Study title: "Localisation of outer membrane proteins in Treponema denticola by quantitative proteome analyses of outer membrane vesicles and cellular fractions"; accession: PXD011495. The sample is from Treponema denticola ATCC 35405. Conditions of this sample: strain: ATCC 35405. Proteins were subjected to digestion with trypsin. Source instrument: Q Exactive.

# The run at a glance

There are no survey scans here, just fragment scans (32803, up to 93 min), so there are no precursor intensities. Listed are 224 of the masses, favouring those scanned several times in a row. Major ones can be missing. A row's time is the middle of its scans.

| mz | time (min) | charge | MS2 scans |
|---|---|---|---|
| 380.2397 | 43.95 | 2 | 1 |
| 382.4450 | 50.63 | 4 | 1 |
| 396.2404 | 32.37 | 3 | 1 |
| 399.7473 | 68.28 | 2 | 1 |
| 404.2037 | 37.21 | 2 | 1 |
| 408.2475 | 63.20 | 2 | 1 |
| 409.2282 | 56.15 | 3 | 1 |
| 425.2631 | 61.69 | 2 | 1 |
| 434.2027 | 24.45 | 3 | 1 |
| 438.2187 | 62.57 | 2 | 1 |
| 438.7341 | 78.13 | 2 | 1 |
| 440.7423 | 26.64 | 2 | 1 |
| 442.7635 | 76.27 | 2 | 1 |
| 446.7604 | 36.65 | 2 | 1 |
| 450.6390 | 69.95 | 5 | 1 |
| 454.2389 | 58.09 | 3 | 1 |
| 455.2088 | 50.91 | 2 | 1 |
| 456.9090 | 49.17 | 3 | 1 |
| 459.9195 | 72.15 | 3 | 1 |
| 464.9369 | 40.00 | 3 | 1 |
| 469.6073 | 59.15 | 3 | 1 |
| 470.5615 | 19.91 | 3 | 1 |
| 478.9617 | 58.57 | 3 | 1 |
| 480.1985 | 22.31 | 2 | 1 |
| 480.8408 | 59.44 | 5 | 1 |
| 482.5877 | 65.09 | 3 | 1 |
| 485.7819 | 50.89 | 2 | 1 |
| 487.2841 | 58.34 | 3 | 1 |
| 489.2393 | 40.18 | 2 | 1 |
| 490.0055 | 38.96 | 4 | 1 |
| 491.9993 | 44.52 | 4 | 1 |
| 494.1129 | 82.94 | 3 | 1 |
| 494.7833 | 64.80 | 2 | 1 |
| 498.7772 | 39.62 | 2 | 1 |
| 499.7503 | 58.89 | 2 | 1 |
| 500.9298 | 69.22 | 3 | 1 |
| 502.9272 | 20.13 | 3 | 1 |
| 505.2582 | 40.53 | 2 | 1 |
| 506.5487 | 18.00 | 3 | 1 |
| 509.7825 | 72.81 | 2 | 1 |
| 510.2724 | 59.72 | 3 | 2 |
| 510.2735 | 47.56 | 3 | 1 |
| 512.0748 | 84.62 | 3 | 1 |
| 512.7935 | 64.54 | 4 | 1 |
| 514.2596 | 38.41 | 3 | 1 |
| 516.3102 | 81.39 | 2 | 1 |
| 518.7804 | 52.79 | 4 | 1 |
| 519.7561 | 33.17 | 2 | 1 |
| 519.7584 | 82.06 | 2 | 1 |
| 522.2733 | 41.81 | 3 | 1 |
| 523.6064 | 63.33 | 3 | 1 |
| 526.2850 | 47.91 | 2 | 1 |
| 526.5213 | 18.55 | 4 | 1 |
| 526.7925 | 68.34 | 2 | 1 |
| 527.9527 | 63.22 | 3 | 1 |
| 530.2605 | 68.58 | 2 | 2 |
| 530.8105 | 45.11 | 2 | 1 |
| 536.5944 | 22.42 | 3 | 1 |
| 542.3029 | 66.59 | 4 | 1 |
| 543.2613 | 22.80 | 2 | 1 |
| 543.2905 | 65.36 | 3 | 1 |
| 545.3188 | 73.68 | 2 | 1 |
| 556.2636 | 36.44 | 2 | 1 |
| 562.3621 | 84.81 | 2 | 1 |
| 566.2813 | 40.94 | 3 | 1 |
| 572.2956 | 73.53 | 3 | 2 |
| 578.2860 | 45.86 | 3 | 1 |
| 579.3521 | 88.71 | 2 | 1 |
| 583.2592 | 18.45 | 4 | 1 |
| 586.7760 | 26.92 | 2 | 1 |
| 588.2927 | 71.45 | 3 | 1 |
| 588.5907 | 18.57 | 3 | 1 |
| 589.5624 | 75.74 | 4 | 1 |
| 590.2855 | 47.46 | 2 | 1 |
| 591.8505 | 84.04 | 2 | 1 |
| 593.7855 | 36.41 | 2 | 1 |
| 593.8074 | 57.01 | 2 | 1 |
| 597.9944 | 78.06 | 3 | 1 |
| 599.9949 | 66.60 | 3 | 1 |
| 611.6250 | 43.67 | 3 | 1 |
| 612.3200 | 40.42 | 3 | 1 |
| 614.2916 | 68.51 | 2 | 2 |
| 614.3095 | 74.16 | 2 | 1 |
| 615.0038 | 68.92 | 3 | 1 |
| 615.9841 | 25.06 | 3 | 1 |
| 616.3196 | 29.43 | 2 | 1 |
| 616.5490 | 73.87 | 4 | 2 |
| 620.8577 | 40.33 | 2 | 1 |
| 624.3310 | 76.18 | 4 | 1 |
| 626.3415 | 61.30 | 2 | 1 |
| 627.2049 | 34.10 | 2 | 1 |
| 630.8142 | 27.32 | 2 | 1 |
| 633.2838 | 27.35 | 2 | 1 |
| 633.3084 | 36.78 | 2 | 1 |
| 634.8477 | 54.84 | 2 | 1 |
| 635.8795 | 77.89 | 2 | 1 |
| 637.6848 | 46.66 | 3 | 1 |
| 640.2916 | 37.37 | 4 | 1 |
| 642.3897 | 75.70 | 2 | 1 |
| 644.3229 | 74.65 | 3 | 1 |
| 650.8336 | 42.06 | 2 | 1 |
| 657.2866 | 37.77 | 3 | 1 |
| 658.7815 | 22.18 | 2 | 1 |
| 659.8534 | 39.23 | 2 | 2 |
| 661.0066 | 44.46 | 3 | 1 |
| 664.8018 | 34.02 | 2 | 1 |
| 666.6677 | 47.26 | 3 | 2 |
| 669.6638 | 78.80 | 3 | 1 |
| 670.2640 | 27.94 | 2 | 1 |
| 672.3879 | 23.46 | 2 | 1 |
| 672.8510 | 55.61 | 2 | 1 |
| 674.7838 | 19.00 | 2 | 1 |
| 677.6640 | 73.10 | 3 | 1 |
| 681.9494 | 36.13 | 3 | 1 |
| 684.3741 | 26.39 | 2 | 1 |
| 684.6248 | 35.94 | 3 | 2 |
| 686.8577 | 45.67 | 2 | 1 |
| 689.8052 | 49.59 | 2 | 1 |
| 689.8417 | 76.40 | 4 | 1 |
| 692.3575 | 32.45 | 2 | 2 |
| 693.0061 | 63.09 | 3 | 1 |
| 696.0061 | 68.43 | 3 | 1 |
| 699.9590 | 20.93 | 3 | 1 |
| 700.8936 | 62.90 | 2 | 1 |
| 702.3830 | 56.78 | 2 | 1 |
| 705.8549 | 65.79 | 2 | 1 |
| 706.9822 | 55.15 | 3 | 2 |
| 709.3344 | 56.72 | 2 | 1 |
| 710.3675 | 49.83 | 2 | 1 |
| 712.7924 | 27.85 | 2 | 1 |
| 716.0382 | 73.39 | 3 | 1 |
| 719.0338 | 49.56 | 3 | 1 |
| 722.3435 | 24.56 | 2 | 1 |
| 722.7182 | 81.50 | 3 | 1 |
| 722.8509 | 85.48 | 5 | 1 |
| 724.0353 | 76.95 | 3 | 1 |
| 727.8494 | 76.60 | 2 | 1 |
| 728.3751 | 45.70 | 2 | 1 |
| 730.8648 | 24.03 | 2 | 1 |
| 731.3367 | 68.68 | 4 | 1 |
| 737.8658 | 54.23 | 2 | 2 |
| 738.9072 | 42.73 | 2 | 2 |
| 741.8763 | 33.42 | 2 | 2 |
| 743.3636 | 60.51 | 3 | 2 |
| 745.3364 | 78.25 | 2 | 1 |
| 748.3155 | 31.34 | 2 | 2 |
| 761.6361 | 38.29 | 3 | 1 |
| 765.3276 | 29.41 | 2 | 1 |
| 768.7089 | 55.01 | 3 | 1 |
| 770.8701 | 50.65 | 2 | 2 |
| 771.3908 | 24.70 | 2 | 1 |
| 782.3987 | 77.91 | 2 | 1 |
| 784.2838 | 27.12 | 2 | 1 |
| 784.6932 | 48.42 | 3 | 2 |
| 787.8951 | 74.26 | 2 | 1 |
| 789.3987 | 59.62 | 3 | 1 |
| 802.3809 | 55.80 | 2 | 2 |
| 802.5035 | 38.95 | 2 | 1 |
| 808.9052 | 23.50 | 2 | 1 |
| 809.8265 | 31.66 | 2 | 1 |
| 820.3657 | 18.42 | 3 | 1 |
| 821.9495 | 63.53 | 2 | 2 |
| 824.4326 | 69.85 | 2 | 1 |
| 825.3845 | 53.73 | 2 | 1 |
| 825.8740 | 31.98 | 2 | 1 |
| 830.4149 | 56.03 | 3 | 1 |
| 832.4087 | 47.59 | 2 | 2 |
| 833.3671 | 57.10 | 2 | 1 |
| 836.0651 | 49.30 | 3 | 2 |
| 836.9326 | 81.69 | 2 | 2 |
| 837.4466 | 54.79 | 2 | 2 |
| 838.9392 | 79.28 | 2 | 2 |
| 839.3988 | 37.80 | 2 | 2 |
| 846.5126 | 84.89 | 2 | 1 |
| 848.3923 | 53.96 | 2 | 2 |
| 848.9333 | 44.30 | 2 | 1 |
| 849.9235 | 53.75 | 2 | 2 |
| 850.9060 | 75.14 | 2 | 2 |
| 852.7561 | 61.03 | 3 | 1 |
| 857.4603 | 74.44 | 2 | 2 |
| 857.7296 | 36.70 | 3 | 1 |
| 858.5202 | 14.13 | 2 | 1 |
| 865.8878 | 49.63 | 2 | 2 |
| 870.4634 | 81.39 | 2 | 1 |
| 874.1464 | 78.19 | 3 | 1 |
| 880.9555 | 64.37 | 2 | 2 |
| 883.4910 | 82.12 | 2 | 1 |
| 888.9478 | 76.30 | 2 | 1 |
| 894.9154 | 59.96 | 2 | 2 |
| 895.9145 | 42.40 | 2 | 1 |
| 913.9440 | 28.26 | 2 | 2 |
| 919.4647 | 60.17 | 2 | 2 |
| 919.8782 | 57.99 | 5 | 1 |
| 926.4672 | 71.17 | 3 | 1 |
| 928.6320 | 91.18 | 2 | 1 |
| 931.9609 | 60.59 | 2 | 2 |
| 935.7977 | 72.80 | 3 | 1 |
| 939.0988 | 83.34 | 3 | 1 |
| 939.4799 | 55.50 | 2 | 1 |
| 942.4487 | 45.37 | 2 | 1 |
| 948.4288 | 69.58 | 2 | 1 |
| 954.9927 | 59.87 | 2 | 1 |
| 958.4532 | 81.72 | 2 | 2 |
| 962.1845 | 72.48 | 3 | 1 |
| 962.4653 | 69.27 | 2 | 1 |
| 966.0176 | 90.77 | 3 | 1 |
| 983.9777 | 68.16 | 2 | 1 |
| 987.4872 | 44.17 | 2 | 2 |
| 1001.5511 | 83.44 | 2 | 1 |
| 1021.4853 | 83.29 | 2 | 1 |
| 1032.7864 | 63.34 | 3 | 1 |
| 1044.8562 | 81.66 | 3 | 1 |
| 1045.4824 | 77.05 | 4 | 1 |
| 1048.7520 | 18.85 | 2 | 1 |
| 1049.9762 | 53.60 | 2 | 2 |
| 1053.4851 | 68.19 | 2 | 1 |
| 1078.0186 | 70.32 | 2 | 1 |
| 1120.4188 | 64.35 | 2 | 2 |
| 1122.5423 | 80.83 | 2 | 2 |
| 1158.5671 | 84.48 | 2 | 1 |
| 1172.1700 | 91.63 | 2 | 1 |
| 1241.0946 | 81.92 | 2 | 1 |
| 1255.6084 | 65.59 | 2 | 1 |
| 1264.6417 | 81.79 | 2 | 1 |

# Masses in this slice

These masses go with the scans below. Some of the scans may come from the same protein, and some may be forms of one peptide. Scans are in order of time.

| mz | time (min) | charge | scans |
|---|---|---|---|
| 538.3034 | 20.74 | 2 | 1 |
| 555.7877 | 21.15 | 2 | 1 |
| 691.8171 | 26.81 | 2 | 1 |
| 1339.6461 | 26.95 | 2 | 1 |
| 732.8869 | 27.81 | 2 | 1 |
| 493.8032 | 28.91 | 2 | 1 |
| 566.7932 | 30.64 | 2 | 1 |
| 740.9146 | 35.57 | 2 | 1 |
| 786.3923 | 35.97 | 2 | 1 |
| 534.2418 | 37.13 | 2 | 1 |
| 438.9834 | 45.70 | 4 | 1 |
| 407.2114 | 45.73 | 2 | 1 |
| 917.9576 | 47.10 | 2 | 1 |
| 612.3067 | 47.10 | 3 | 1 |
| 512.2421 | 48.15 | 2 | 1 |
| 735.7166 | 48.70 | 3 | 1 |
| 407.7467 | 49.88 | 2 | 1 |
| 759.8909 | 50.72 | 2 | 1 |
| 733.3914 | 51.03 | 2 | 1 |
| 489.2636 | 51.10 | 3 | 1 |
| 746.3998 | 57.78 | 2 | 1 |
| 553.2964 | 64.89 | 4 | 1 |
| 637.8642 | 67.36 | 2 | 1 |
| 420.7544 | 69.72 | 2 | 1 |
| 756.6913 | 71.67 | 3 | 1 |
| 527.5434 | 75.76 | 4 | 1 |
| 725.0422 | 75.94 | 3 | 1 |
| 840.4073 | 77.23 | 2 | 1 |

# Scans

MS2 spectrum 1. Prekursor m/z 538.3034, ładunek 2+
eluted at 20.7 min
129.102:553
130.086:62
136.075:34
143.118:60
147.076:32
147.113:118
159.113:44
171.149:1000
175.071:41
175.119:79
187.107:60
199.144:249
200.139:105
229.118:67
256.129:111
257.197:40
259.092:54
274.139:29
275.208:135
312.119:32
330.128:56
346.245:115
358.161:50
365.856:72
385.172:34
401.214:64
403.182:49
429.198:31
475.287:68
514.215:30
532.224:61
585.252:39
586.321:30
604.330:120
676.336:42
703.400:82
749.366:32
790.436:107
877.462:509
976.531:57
Ion assignments: 147.11: y1 +K | 275.21: y2 +K | 346.25: y3 +A | 475.29: y4 +E | 604.33: y5 +E | 703.40: y6 +V | 790.44: y7 +S | 877.46: y8 +S | 976.53: y9 +V | 199.14: b2 +VV | 129.10: y1-H2O | 130.09: y1-NH3 | 257.20: y2-H2O | 586.32: y5-H2O | 171.15: a2 | 147.08: internal SS-CO | 159.11: internal VS-CO | 175.07: internal SS | 187.11: internal VS | 200.14: internal AK | 229.12: internal VE | 256.13: internal VSS-H2O | 259.09: internal EE | 274.14: internal VSS | 312.12: internal EEA-H2O | 330.13: internal EEA | 358.16: internal VEE | 403.18: internal SSVE | 429.20: internal VEEA
Interpretation: VVSSVEEAKK
Conf.: 99%

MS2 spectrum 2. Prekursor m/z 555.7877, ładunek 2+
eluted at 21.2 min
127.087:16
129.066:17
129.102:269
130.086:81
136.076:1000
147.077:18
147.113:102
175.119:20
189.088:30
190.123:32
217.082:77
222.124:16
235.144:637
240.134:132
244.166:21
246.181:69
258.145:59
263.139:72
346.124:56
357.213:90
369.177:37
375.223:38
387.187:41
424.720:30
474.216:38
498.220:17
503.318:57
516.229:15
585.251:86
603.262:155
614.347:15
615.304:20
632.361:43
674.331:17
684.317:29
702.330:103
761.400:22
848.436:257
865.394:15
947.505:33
Ion assignments: 147.11: y1 +K | 246.18: y2 +V | 375.22: y3 +E | 503.32: y4 +K | 632.36: y5 +E | 761.40: y6 +E | 848.44: y7 +S | 424.72: y7 2+ | 947.51: y8 +V | 263.14: b2 +YV | 865.39: b7 | 129.10: y1-H2O | 130.09: y1-NH3 | 357.21: y3-H2O | 614.35: y5-H2O | 474.22: b8-NH3 2+ | 235.14: a2 | 189.09: internal SE-CO | 217.08: internal SE | 240.13: internal EK-H2O | 258.15: internal EK | 346.12: internal SEE | 369.18: internal EEK-H2O | 387.19: internal EEK | 516.23: internal EEKE | 136.08: Y immonium
Interpretation: YVSEEKEVK
Conf.: 99%

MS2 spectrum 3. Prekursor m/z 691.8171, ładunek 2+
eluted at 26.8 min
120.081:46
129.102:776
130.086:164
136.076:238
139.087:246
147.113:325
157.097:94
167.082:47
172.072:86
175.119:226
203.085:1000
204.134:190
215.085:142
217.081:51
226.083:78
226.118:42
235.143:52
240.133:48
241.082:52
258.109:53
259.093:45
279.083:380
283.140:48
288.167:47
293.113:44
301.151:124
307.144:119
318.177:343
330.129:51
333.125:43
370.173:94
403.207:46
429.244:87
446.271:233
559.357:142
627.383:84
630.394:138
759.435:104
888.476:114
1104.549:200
Ion assignments: 147.11: y1 +K | 204.13: y2 +G | 318.18: y3 +N | 446.27: y4 +K | 559.36: y5 +L | 630.39: y6 +A | 759.44: y7 +E | 888.48: y8 +E | 1104.55: y10 +SE | 279.08: b2 +M[+15.9949]M | 129.10: y1-H2O | 130.09: y1-NH3 | 301.15: y3-NH3 | 429.24: y4-NH3 | 215.09: b2-CH4SO | 330.13: internal EEA
Interpretation: M[+15.9949]MSEEEALKNGK
Conf.: 50%
Other possibilities: MM[+15.9949]SEEEALKNGK (prob. 45%)

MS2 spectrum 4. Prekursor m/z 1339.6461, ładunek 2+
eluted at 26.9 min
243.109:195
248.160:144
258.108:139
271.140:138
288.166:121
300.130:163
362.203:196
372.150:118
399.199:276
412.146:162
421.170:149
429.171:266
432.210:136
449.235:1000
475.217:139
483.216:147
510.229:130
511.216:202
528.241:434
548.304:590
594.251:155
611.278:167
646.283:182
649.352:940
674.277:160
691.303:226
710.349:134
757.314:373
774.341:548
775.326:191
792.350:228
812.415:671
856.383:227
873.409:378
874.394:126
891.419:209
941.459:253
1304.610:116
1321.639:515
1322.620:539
Ion assignments: nothing assigned
Interpretation: unassigned

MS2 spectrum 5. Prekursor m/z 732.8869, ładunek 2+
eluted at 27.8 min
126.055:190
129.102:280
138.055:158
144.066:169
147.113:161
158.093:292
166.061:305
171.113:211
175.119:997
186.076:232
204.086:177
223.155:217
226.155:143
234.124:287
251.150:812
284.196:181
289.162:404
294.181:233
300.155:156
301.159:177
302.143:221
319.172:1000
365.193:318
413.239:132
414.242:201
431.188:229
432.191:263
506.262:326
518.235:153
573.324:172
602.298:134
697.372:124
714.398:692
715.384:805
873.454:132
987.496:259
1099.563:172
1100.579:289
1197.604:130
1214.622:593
Ion assignments: 175.12: y1 +R | 873.45: y7 | 987.50: y8 +N | 1100.58: y9 +L | 1214.62: y10 +N | 251.15: b2 +LH | 365.19: b3 +N | 158.09: y1-NH3 | 1197.60: y10-NH3 | 223.16: a2
Interpretation: LHNLNNQIQSQR
Conf.: 90%

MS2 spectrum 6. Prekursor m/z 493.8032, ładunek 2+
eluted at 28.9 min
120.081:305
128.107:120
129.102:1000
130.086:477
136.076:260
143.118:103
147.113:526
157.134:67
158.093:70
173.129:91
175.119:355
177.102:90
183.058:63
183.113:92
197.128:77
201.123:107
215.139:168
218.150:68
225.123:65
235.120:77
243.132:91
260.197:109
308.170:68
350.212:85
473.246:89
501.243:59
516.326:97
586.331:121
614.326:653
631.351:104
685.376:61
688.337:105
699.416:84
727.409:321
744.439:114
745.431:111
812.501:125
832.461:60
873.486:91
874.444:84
Ion assignments: 147.11: y1 +K | 260.20: y2 +I | 201.12: b2 +IS | 614.33: b5 +RQE | 727.41: b6 +I | 129.10: y1-H2O | 130.09: y1-NH3 | 183.11: b2-H2O | 173.13: a2 | 586.33: a5 | 699.42: a6 | 501.24: internal SRQE
Interpretation: ISRQEIIK
Conf.: 75%

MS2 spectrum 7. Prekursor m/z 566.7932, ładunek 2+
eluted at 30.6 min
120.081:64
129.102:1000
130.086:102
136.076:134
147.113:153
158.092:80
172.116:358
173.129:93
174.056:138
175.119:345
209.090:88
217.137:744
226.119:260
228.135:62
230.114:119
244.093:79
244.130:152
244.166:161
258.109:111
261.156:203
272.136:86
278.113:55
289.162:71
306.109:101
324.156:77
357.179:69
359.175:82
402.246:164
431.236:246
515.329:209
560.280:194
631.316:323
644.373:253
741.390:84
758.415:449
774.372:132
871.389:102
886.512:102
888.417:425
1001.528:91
Ion assignments: 175.12: y1 +R | 289.16: y2 +N | 402.25: y3 +L | 515.33: y4 +I | 644.37: y5 +E | 758.42: y6 +N | 886.51: y7 +K | 158.09: y1-NH3 | 272.14: y2-NH3 | 741.39: y6-NH3 | 357.18: internal NEI
Interpretation: MDKNEILNR
Conf.: 99%

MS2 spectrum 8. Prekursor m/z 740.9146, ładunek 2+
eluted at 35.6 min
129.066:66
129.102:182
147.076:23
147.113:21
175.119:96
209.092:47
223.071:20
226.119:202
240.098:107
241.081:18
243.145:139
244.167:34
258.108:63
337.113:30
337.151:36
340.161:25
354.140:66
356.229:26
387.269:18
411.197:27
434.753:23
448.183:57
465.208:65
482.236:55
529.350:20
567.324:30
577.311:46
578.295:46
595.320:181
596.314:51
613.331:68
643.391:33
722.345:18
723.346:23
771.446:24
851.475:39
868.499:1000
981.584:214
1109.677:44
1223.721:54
Ion assignments: 175.12: y1 +R | 387.27: y3 +IV | 529.35: y5 +AA | 643.39: y6 +N | 771.45: y7 +Q | 868.50: y8 +P | 434.75: y8 2+ | 981.58: y9 +L | 1109.68: y10 +K | 1223.72: y11 +N | 258.11: b2 +EQ | 613.33: b5 +NKL | 851.48: y8-NH3 | 240.10: b2-H2O | 241.08: b2-NH3 | 354.14: b3-H2O | 482.24: b4-H2O | 595.32: b5-H2O | 226.12: internal PQ | 243.15: internal NK | 340.16: internal PQN | 356.23: internal NKL | 411.20: internal PQNA
Interpretation: EQNKLPQNAAIVR
Conf.: 99%

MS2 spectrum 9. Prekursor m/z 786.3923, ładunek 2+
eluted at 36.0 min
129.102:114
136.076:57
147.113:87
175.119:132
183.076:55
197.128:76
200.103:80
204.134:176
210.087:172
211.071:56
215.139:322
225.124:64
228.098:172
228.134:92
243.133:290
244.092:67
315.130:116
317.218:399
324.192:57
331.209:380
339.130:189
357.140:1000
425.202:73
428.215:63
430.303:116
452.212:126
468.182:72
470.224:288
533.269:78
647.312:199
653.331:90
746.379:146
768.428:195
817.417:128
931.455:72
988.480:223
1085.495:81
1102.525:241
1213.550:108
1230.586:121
Ion assignments: 175.12: y1 +R | 331.21: y3 +GV | 533.27: y5 +SD | 647.31: y6 +N | 746.38: y7 +V | 817.42: y8 +A | 931.46: y9 +N | 988.48: y10 +G | 1102.53: y11 +N | 1230.59: y12 +Q | 243.13: b2 +EL | 1085.50: y11-NH3 | 1213.55: y12-NH3 | 225.12: b2-H2O | 324.19: b3-H2O | 215.14: a2 | 228.13: internal VQ
Interpretation: ELVQNGNAVNSDGVR
Conf.: 99%

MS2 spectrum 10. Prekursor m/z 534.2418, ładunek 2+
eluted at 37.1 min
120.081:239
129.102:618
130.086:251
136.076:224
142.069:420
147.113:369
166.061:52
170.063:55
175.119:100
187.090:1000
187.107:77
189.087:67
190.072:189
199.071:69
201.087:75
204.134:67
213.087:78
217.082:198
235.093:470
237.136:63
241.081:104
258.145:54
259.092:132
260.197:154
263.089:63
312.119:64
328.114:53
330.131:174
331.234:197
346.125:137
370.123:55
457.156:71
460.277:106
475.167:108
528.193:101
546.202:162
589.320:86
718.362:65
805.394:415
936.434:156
Ion assignments: 147.11: y1 +K | 260.20: y2 +L | 331.23: y3 +A | 460.28: y4 +E | 589.32: y5 +E | 718.36: y6 +E | 805.39: y7 +S | 936.43: y8 +M | 263.09: b2 +MM | 129.10: y1-H2O | 130.09: y1-NH3 | 235.09: a2 | 312.12: internal EEA-H2O | 328.11: internal SEE-H2O | 330.13: internal EEA | 346.13: internal SEE | 475.17: internal SEEE
Interpretation: MMSEEEALK
Conf.: 99%

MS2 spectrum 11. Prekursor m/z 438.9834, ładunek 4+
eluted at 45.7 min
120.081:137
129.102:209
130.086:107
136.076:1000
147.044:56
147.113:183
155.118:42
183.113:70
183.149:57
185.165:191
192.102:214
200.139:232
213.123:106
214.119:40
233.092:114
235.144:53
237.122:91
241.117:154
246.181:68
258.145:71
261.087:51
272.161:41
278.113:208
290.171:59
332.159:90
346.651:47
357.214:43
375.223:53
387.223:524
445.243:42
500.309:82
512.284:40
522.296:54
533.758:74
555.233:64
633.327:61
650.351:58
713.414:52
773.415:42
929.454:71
Ion assignments: 147.11: y1 +K | 375.22: y3 +VE | 512.28: y4 +H | 929.45: y9 | 533.76: y10 2+ +H | 129.10: y1-H2O | 130.09: y1-NH3 | 258.15: y2-H2O | 357.21: y3-H2O | 185.17: a2 | 136.08: Y immonium
Interpretation: IVYTPLHGTGAMHVEK
Conf.: 90%

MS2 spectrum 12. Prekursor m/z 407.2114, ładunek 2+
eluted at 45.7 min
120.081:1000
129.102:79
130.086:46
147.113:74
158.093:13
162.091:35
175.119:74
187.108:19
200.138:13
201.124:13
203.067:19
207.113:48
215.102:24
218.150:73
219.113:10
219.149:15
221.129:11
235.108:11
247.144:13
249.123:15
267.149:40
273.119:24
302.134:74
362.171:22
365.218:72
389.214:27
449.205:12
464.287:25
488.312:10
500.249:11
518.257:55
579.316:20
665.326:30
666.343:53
Ion assignments: 147.11: y1 +K | 218.15: y2 +A | 365.22: y3 +F | 464.29: y4 +V | 579.32: y5 +D | 666.34: y6 +S | 235.11: b2 +FS | 449.21: b4 +DV | 129.10: y1-H2O | 130.09: y1-NH3 | 200.14: y2-H2O | 201.12: y2-NH3 | 207.11: a2 | 187.11: internal DV-CO | 203.07: internal SD | 215.10: internal DV | 219.11: internal FA | 219.15: internal VF-CO | 247.14: internal VF | 302.13: internal SDV | 362.17: internal DVF | 120.08: F immonium
Interpretation: FSDVFAK
Conf.: 99%

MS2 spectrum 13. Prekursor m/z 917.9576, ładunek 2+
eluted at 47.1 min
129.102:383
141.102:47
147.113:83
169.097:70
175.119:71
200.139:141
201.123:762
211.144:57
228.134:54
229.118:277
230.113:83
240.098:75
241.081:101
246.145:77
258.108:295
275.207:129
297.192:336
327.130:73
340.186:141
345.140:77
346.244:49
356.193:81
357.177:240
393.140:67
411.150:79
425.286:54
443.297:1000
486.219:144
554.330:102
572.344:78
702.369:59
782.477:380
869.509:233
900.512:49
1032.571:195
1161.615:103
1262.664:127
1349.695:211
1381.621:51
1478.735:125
Ion assignments: 147.11: y1 +K | 275.21: y2 +K | 346.24: y3 +A | 443.30: y4 +P | 572.34: y5 +E | 782.48: y7 +PL | 869.51: y8 +S | 1032.57: y9 +Y | 1161.62: y10 +E | 1262.66: y11 +T | 1349.70: y12 +S | 1478.74: y13 +E | 229.12: b2 +DI | 357.18: b3 +Q | 486.22: b4 +E | 129.10: y1-H2O | 425.29: y4-H2O | 554.33: y5-H2O | 201.12: a2 | 141.10: internal PA-CO | 169.10: internal PA | 200.14: internal AK | 211.14: internal PL | 230.11: internal QE-CO | 240.10: internal QE-H2O | 258.11: internal QE | 297.19: internal PAK | 327.13: internal QES-H2O | 340.19: internal PLE | 345.14: internal QES
Interpretation: DIQESTEYSPLEPAKK
Conf.: 99%

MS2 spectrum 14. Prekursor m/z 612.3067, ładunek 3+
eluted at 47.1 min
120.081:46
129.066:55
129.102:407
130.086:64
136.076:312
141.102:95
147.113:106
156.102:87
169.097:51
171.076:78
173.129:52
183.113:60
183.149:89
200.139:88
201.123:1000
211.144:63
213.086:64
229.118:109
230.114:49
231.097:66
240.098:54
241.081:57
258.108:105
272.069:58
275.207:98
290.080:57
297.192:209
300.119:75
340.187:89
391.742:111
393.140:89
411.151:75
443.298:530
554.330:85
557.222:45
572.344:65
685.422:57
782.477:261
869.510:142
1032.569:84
The same neutral mass as scan 13, in a different charge state and at about the same time. Recurring here: scan 13's b2, y1, y2, y4, y5, y7, y8 and y9.
Ion assignments: 147.11: y1 +K | 275.21: y2 +K | 443.30: y4 +PA | 572.34: y5 +E | 685.42: y6 +L | 782.48: y7 +P | 391.74: y7 2+ | 869.51: y8 +S | 1032.57: y9 +Y | 229.12: b2 +DI | 129.10: y1-H2O | 130.09: y1-NH3 | 554.33: y5-H2O | 201.12: a2 | 141.10: internal PA-CO | 169.10: internal PA | 183.15: internal PL-CO | 200.14: internal AK | 211.14: internal PL | 213.09: internal TE-H2O | 230.11: internal QE-CO | 231.10: internal TE | 240.10: internal QE-H2O | 258.11: internal QE | 297.19: internal PAK | 340.19: internal PLE | 136.08: Y immonium
Interpretation: DIQESTEYSPLEPAKK
Conf.: 99%

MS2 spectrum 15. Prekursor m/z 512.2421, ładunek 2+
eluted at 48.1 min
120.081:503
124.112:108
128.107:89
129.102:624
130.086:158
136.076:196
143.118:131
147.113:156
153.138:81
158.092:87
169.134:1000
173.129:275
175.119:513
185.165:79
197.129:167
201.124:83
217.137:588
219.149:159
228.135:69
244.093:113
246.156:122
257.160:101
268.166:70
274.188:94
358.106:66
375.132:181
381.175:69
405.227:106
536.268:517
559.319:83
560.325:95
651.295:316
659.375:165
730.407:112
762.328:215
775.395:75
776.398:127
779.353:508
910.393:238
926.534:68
Ion assignments: 175.12: y1 +R | 274.19: y2 +V | 405.23: y3 +M | 536.27: y4 +M | 651.30: y5 +D | 779.35: y6 +Q | 910.39: y7 +M | 158.09: y1-NH3 | 257.16: y2-NH3 | 762.33: y6-NH3 | 381.18: y6-H2O 2+ | 217.14: a2 | 375.13: internal MQD
Interpretation: IMQDMMVR
Conf.: 99%

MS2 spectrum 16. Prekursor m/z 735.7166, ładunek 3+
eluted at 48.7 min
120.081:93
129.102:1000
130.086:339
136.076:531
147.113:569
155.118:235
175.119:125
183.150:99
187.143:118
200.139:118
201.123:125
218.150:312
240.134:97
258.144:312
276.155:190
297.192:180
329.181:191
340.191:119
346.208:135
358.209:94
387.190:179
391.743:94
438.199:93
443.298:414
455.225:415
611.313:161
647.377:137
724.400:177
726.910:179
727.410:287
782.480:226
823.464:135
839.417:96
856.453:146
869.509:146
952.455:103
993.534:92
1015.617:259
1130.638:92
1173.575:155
Against scan 13, the neutral mass is about 370.23 Da heavier. Recurring here: scan 13's y1, y4, y7 and y8. Moved by the same mass: that scan's b3 to 727.41 (b6 here), b4 to 856.45 (b7 here).
Ion assignments: 147.11: y1 +K | 443.30: y4 +PAK | 782.48: y7 +PLE | 391.74: y7 2+ | 869.51: y8 +S | 727.41: b6 | 856.45: b7 +E | 1173.58: b10 +STE | 129.10: y1-H2O | 130.09: y1-NH3 | 187.14: a2 | 297.19: internal PAK | 136.08: Y immonium
Interpretation: TIRDIQESTEYSPLEPAKK
Conf.: 90%

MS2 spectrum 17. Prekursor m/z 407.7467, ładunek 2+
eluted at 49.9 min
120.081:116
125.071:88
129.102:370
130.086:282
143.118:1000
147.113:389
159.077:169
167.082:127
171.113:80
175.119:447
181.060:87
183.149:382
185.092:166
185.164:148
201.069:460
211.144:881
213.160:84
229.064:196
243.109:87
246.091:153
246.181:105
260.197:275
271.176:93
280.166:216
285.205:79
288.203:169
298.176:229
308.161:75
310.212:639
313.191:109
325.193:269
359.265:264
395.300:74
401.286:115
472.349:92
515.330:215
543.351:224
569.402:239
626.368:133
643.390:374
Ion assignments: 147.11: y1 +K | 260.20: y2 +I | 359.27: y3 +V | 472.35: y4 +L | 569.40: y5 +P | 285.21: y5 2+ | 246.09: b2 +MN | 129.10: y1-H2O | 130.09: y1-NH3 | 229.06: b2-NH3 | 310.21: internal PLV
Interpretation: MNPLVIK
Conf.: 99%

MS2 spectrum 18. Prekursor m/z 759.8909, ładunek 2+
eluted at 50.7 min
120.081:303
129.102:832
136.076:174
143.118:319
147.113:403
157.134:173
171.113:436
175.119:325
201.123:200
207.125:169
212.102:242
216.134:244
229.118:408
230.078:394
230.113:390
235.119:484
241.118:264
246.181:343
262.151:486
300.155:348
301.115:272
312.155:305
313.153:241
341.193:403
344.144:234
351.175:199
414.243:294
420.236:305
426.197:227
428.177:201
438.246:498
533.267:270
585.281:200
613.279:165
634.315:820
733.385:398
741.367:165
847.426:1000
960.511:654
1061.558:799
Ion assignments: 175.12: y1 +R | 262.15: y2 +S | 533.27: y5 +AAE | 634.32: y6 +T | 733.39: y7 +V | 847.43: y8 +N | 960.51: y9 +L | 1061.56: y10 +T | 229.12: b2 +ID | 312.16: b3-H2O | 201.12: a2
Interpretation: IDTQTLNVTAAESR
Conf.: 99%

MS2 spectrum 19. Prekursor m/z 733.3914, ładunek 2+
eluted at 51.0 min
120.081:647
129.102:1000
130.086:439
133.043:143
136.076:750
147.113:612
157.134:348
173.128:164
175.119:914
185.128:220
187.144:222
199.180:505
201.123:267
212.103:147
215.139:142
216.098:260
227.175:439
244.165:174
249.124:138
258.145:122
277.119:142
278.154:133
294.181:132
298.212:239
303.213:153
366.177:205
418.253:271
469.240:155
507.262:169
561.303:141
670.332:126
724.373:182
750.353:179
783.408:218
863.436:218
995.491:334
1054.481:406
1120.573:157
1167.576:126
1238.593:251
Ion assignments: 175.12: y1 +R | 418.25: y3 +SR | 216.10: b3 +AGS | 750.35: y6-NH3 | 863.44: y7-NH3 | 1120.57: y10-NH3 | 469.24: b6-H2O | 724.37: precursor-H2O 2+ | 258.15: internal GSL | 136.08: Y immonium
Interpretation: AGSLSAVIAYDSRR
Conf.: 60%

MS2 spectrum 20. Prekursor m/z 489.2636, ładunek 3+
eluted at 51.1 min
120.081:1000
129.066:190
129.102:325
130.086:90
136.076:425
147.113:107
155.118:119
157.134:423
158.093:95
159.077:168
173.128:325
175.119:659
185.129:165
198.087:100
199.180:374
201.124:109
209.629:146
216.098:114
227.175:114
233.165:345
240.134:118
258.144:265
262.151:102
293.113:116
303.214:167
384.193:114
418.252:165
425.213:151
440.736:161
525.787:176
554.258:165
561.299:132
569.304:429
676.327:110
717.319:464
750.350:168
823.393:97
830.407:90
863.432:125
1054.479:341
Ion assignments: 175.12: y1 +R | 418.25: y3 +SR | 209.63: y3 2+ | 384.19: y6 2+ +AYD | 440.74: y7 2+ +I | 525.79: y9 2+ +AV | 569.30: y10 2+ +S | 129.07: b2 +AG | 216.10: b3 +S | 158.09: y1-NH3 | 750.35: y6-NH3 | 863.43: y7-NH3 | 198.09: b3-H2O | 240.13: internal GSL-H2O | 258.14: internal GSL | 136.08: Y immonium
Interpretation: AGSLSAVIAYDSRR
Conf.: 99%

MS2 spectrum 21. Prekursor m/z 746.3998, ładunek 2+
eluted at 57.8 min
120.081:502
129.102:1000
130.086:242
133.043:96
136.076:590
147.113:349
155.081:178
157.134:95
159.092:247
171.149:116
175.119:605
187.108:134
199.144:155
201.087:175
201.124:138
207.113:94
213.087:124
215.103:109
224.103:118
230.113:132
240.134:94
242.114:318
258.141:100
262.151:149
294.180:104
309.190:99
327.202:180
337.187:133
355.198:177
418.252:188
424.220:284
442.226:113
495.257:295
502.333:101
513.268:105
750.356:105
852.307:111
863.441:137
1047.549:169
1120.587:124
Compared with scan 20, this peptide measures about 26.02 Da heavier. Recurring here: scan 20's y1 and y3. Moved by the same mass: scan 20's b2 to 155.08, b3 to 242.11.
Ion assignments: 175.12: y1 +R | 418.25: y3 +SR | 155.08: b2 +[+26.0157]-AG | 242.11: b3 +S | 355.20: b4 +L | 442.23: b5 +S | 513.27: b6 +A | 750.36: y6-NH3 | 863.44: y7-NH3 | 224.10: b3-H2O | 337.19: b4-H2O | 424.22: b5-H2O | 495.26: b6-H2O | 327.20: a4 | 201.12: internal SL | 136.08: Y immonium
Interpretation: [+26.0157]-AGSLSAVIAYDSRR
Conf.: 90%

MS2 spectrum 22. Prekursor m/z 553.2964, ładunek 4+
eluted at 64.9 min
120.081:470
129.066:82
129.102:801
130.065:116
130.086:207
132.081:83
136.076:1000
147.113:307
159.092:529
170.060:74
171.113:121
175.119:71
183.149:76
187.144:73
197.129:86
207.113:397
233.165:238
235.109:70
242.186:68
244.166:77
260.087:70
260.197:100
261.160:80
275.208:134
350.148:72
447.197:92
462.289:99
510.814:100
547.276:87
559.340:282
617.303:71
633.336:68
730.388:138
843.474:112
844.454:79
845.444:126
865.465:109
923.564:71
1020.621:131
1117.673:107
Ion assignments: 147.11: y1 +K | 275.21: y2 +K | 923.56: y8 | 462.29: y8 2+ | 1020.62: y9 +P | 510.81: y9 2+ | 1117.67: y10 +P | 559.34: y10 2+ | 235.11: b2 +AY | 129.10: y1-H2O | 130.09: y1-NH3 | 207.11: a2 | 129.07: internal GA | 171.11: internal LG | 242.19: internal IK | 260.09: internal SDG | 350.15: internal YW | 447.20: internal PPHD | 617.30: internal PPHDLG | 633.34: internal PHDLGI | 136.08: Y immonium | 159.09: W immonium
Interpretation: AYWSDGAQITPPHDLGIIKK
Conf.: 90%

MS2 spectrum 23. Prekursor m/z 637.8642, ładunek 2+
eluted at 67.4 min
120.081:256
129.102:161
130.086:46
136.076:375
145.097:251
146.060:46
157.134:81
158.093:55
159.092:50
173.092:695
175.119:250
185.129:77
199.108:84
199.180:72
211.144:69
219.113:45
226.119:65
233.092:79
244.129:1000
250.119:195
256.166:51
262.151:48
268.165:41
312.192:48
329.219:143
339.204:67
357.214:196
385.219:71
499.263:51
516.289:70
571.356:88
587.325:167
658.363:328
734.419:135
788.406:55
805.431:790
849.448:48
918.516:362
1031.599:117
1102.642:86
Ion assignments: 175.12: y1 +R | 516.29: y4 +NNI | 587.33: y5 +A | 658.36: y6 +A | 805.43: y7 +F | 918.52: y8 +I | 1031.60: y9 +L | 1102.64: y10 +A | 173.09: b2 +TA | 244.13: b3 +A | 357.21: b4 +L | 158.09: y1-NH3 | 385.22: y3-NH3 | 499.26: y4-NH3 | 788.41: y7-NH3 | 226.12: b3-H2O | 339.20: b4-H2O | 145.10: a2 | 329.22: a4 | 157.13: internal AL-CO | 185.13: internal AL | 219.11: internal FA | 256.17: internal AAL | 120.08: F immonium
Interpretation: TAALIFAANNIR
Conf.: 99%

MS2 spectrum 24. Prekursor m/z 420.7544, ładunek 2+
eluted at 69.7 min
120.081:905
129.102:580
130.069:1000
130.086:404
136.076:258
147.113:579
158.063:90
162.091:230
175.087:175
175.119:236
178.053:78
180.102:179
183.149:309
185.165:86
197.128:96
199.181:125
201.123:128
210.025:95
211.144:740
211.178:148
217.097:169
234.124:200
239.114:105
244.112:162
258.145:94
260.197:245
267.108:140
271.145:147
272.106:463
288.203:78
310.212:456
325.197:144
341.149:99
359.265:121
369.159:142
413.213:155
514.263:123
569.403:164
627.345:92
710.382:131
Relative to scan 17, this peptide measures about 26.02 Da heavier. Shared peaks include scan 17's y1, y2, y3 and y5. Shifted by that mass: that scan's b2 to 272.11.
Ion assignments: 147.11: y1 +K | 260.20: y2 +I | 359.27: y3 +V | 569.40: y5 +PL | 158.06: b1 +[+26.0157]-M | 272.11: b2 +N | 369.16: b3 +P | 129.10: y1-H2O | 130.09: y1-NH3 | 130.07: a1 | 244.11: a2 | 310.21: internal PLV
Interpretation: [+26.0157]-MNPLVIK
Conf.: 85%

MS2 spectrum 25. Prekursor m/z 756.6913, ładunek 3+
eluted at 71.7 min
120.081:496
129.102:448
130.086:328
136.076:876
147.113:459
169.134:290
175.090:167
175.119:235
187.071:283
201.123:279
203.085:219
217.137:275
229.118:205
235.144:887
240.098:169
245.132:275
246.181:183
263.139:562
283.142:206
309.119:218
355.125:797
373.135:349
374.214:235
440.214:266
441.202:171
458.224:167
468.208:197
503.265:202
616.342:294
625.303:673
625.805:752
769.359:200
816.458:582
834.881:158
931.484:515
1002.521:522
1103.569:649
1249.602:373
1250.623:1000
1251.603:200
Ion assignments: 147.11: y1 +K | 246.18: y2 +V | 1249.60: y11 | 625.30: y11 2+ | 187.07: b2 +EG | 373.14: b4 +AD | 129.10: y1-H2O | 130.09: y1-NH3 | 240.10: b3-H2O | 355.13: b4-H2O | 468.21: b5-H2O | 120.08: F immonium | 625.81: y11 2+ isotope
Interpretation: EGADILMATDPDADRFAC[+57.0215]AVK isolated at M+2
Conf.: 90%

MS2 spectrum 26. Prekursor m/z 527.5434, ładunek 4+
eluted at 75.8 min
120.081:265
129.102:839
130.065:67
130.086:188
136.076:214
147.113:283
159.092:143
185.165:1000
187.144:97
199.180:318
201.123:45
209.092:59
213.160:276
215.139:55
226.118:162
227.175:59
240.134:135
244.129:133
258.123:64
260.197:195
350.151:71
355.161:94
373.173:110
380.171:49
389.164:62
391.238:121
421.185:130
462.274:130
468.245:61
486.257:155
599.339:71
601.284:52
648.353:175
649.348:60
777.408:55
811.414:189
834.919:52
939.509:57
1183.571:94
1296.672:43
Ion assignments: 147.11: y1 +K | 260.20: y2 +L | 391.24: y3 +M | 462.27: y4 +A | 648.35: y5 +W | 811.41: y6 +Y | 939.51: y7 +K | 1183.57: y9 +DE | 1296.67: y10 +I | 777.41: y12 2+ +KE | 834.92: y13 2+ +D | 213.16: b2 +LV | 129.10: y1-H2O | 130.09: y1-NH3 | 185.17: a2 | 199.18: internal II-CO | 227.18: internal II | 244.13: internal DK | 258.12: internal WA | 350.15: internal YW | 355.16: internal DKE-H2O | 373.17: internal DKE | 389.16: internal WAM | 421.19: internal YWA | 486.26: internal IDKE | 136.08: Y immonium | 159.09: W immonium
Interpretation: LVIIDKEIDEKYWAMLK
Conf.: 99%

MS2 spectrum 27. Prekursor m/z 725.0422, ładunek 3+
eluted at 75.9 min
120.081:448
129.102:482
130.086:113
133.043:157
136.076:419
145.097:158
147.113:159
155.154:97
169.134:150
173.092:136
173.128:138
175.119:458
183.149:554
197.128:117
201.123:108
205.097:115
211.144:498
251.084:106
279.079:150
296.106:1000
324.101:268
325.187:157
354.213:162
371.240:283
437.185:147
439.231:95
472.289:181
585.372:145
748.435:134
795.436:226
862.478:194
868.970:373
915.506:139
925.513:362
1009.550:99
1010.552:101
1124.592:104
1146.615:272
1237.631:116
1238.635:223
Ion assignments: 175.12: y1 +R | 1146.62: y10 | 795.44: y14 2+ | 868.97: y15 2+ +F | 925.51: y16 2+ +L | 324.10: b2 +C[+57.0215]Y | 437.19: b3 +L | 133.04: a1 | 296.11: a2 | 173.13: internal SL-CO | 201.12: internal SL | 120.08: F immonium | 136.08: Y immonium
Interpretation: C[+57.0215]YLFSSLRPTPELSYAIR
Conf.: 90%

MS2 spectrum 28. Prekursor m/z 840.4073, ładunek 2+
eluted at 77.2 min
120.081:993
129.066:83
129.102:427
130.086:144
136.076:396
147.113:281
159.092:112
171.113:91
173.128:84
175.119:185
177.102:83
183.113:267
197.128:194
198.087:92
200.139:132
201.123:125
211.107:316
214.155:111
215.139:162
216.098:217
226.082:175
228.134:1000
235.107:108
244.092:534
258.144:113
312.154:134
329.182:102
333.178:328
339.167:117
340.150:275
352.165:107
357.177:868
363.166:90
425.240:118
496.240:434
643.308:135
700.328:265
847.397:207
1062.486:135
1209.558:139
Ion assignments: 147.11: y1 +K | 333.18: y3 +GE | 496.24: y4 +Y | 643.31: y5 +F | 700.33: y6 +G | 847.40: y7 +F | 1062.49: y9 +SQ | 1209.56: y10 +F | 228.13: b2 +LN | 357.18: b3 +E | 129.10: y1-H2O | 130.09: y1-NH3 | 258.14: y2-H2O | 211.11: b2-NH3 | 339.17: b3-H2O | 340.15: b3-NH3 | 200.14: a2 | 329.18: a3 | 198.09: internal SQ-H2O | 216.10: internal SQ | 226.08: internal NE-H2O | 235.11: internal FS | 244.09: internal NE | 352.17: internal FGF | 363.17: internal FSQ | 120.08: F immonium | 136.08: Y immonium
Interpretation: LNEIFSQFGFYGEK isolated at M+1
Conf.: 99%

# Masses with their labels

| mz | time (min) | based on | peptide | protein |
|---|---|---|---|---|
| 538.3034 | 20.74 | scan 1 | VVSSVEEAKK | Phosphohexose mutase family protein (Q73L67) |
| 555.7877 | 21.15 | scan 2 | YVSEEKEVK | Phosphohexose mutase family protein (Q73L67) |
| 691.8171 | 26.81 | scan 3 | M[+15.9949]MSEEEALKNGK (site uncertain) | Phosphohexose mutase family protein (Q73L67) |
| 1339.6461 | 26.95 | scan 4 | unknown | - |
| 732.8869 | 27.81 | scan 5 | LHNLNNQIQSQR | Flagellar hook-associated protein 3 (Q73K69) |
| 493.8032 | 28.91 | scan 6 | ISRQEIIK (uncertain) | Phosphohexose mutase family protein (Q73L67), if the peptide is right |
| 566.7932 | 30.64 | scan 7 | MDKNEILNR | Phosphohexose mutase family protein (Q73L67) |
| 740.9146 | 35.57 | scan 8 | EQNKLPQNAAIVR | Phosphohexose mutase family protein (Q73L67) |
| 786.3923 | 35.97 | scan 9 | ELVQNGNAVNSDGVR | Flagellar hook-associated protein 3 (Q73K69) |
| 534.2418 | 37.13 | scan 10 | MMSEEEALK | Phosphohexose mutase family protein (Q73L67) |
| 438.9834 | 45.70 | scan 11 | IVYTPLHGTGAMHVEK | Phosphohexose mutase family protein (Q73L67) |
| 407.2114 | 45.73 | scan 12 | FSDVFAK | Phosphohexose mutase family protein (Q73L67) |
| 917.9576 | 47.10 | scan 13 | DIQESTEYSPLEPAKK | Phosphohexose mutase family protein (Q73L67) |
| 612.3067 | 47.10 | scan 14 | DIQESTEYSPLEPAKK | Phosphohexose mutase family protein (Q73L67) |
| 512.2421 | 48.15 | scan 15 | IMQDMMVR | Phosphohexose mutase family protein (Q73L67) |
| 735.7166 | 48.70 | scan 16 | TIRDIQESTEYSPLEPAKK | Phosphohexose mutase family protein (Q73L67) |
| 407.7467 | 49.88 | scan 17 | MNPLVIK | Phosphohexose mutase family protein (Q73L67) |
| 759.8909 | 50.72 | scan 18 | IDTQTLNVTAAESR | Flagellar hook-associated protein 3 (Q73K69) |
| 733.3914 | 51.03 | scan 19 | AGSLSAVIAYDSRR (uncertain) | Phosphohexose mutase family protein (Q73L67), if the peptide is right |
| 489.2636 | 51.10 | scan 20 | AGSLSAVIAYDSRR | Phosphohexose mutase family protein (Q73L67) |
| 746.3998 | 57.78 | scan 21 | [+26.0157]-AGSLSAVIAYDSRR | Phosphohexose mutase family protein (Q73L67) |
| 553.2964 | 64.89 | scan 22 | AYWSDGAQITPPHDLGIIKK | Phosphohexose mutase family protein (Q73L67) |
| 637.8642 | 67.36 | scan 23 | TAALIFAANNIR | Phosphohexose mutase family protein (Q73L67) |
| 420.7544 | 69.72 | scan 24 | [+26.0157]-MNPLVIK | Phosphohexose mutase family protein (Q73L67) |
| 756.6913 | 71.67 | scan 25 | EGADILMATDPDADRFAC[+57.0215]AVK isolated at M+2 | Phosphohexose mutase family protein (Q73L67) |
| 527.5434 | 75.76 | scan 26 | LVIIDKEIDEKYWAMLK | Phosphohexose mutase family protein (Q73L67) |
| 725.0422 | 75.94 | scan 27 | C[+57.0215]YLFSSLRPTPELSYAIR | Phosphohexose mutase family protein (Q73L67) |
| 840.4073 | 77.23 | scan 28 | LNEIFSQFGFYGEK isolated at M+1 | Phosphohexose mutase family protein (Q73L67) |

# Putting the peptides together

- Scans 1, 2, 3, 7, 8, 10, 11, 12, 13, 14, 15, 16, 17, 20, 21, 22, 23, 24, 25, 26, 27 and 28: 19 peptides of Phosphohexose mutase family protein (TDE_1998, Q73L67). These scans cover residues 1-9, 13-21, 64-70, 90-140, 164-183, 192-220, 238-253, 299-319, 347-359, 449-462, 476-483, 499-517 and 559-568 of its 587 residues. Scans 6 and 19 may belong here too.
- Scans 5, 9 and 18: 3 peptides of Flagellar hook-associated protein 3 (TDE_2353, Q73K69). These scans cover residues 25-36, 122-136 and 362-375 of its 415 residues.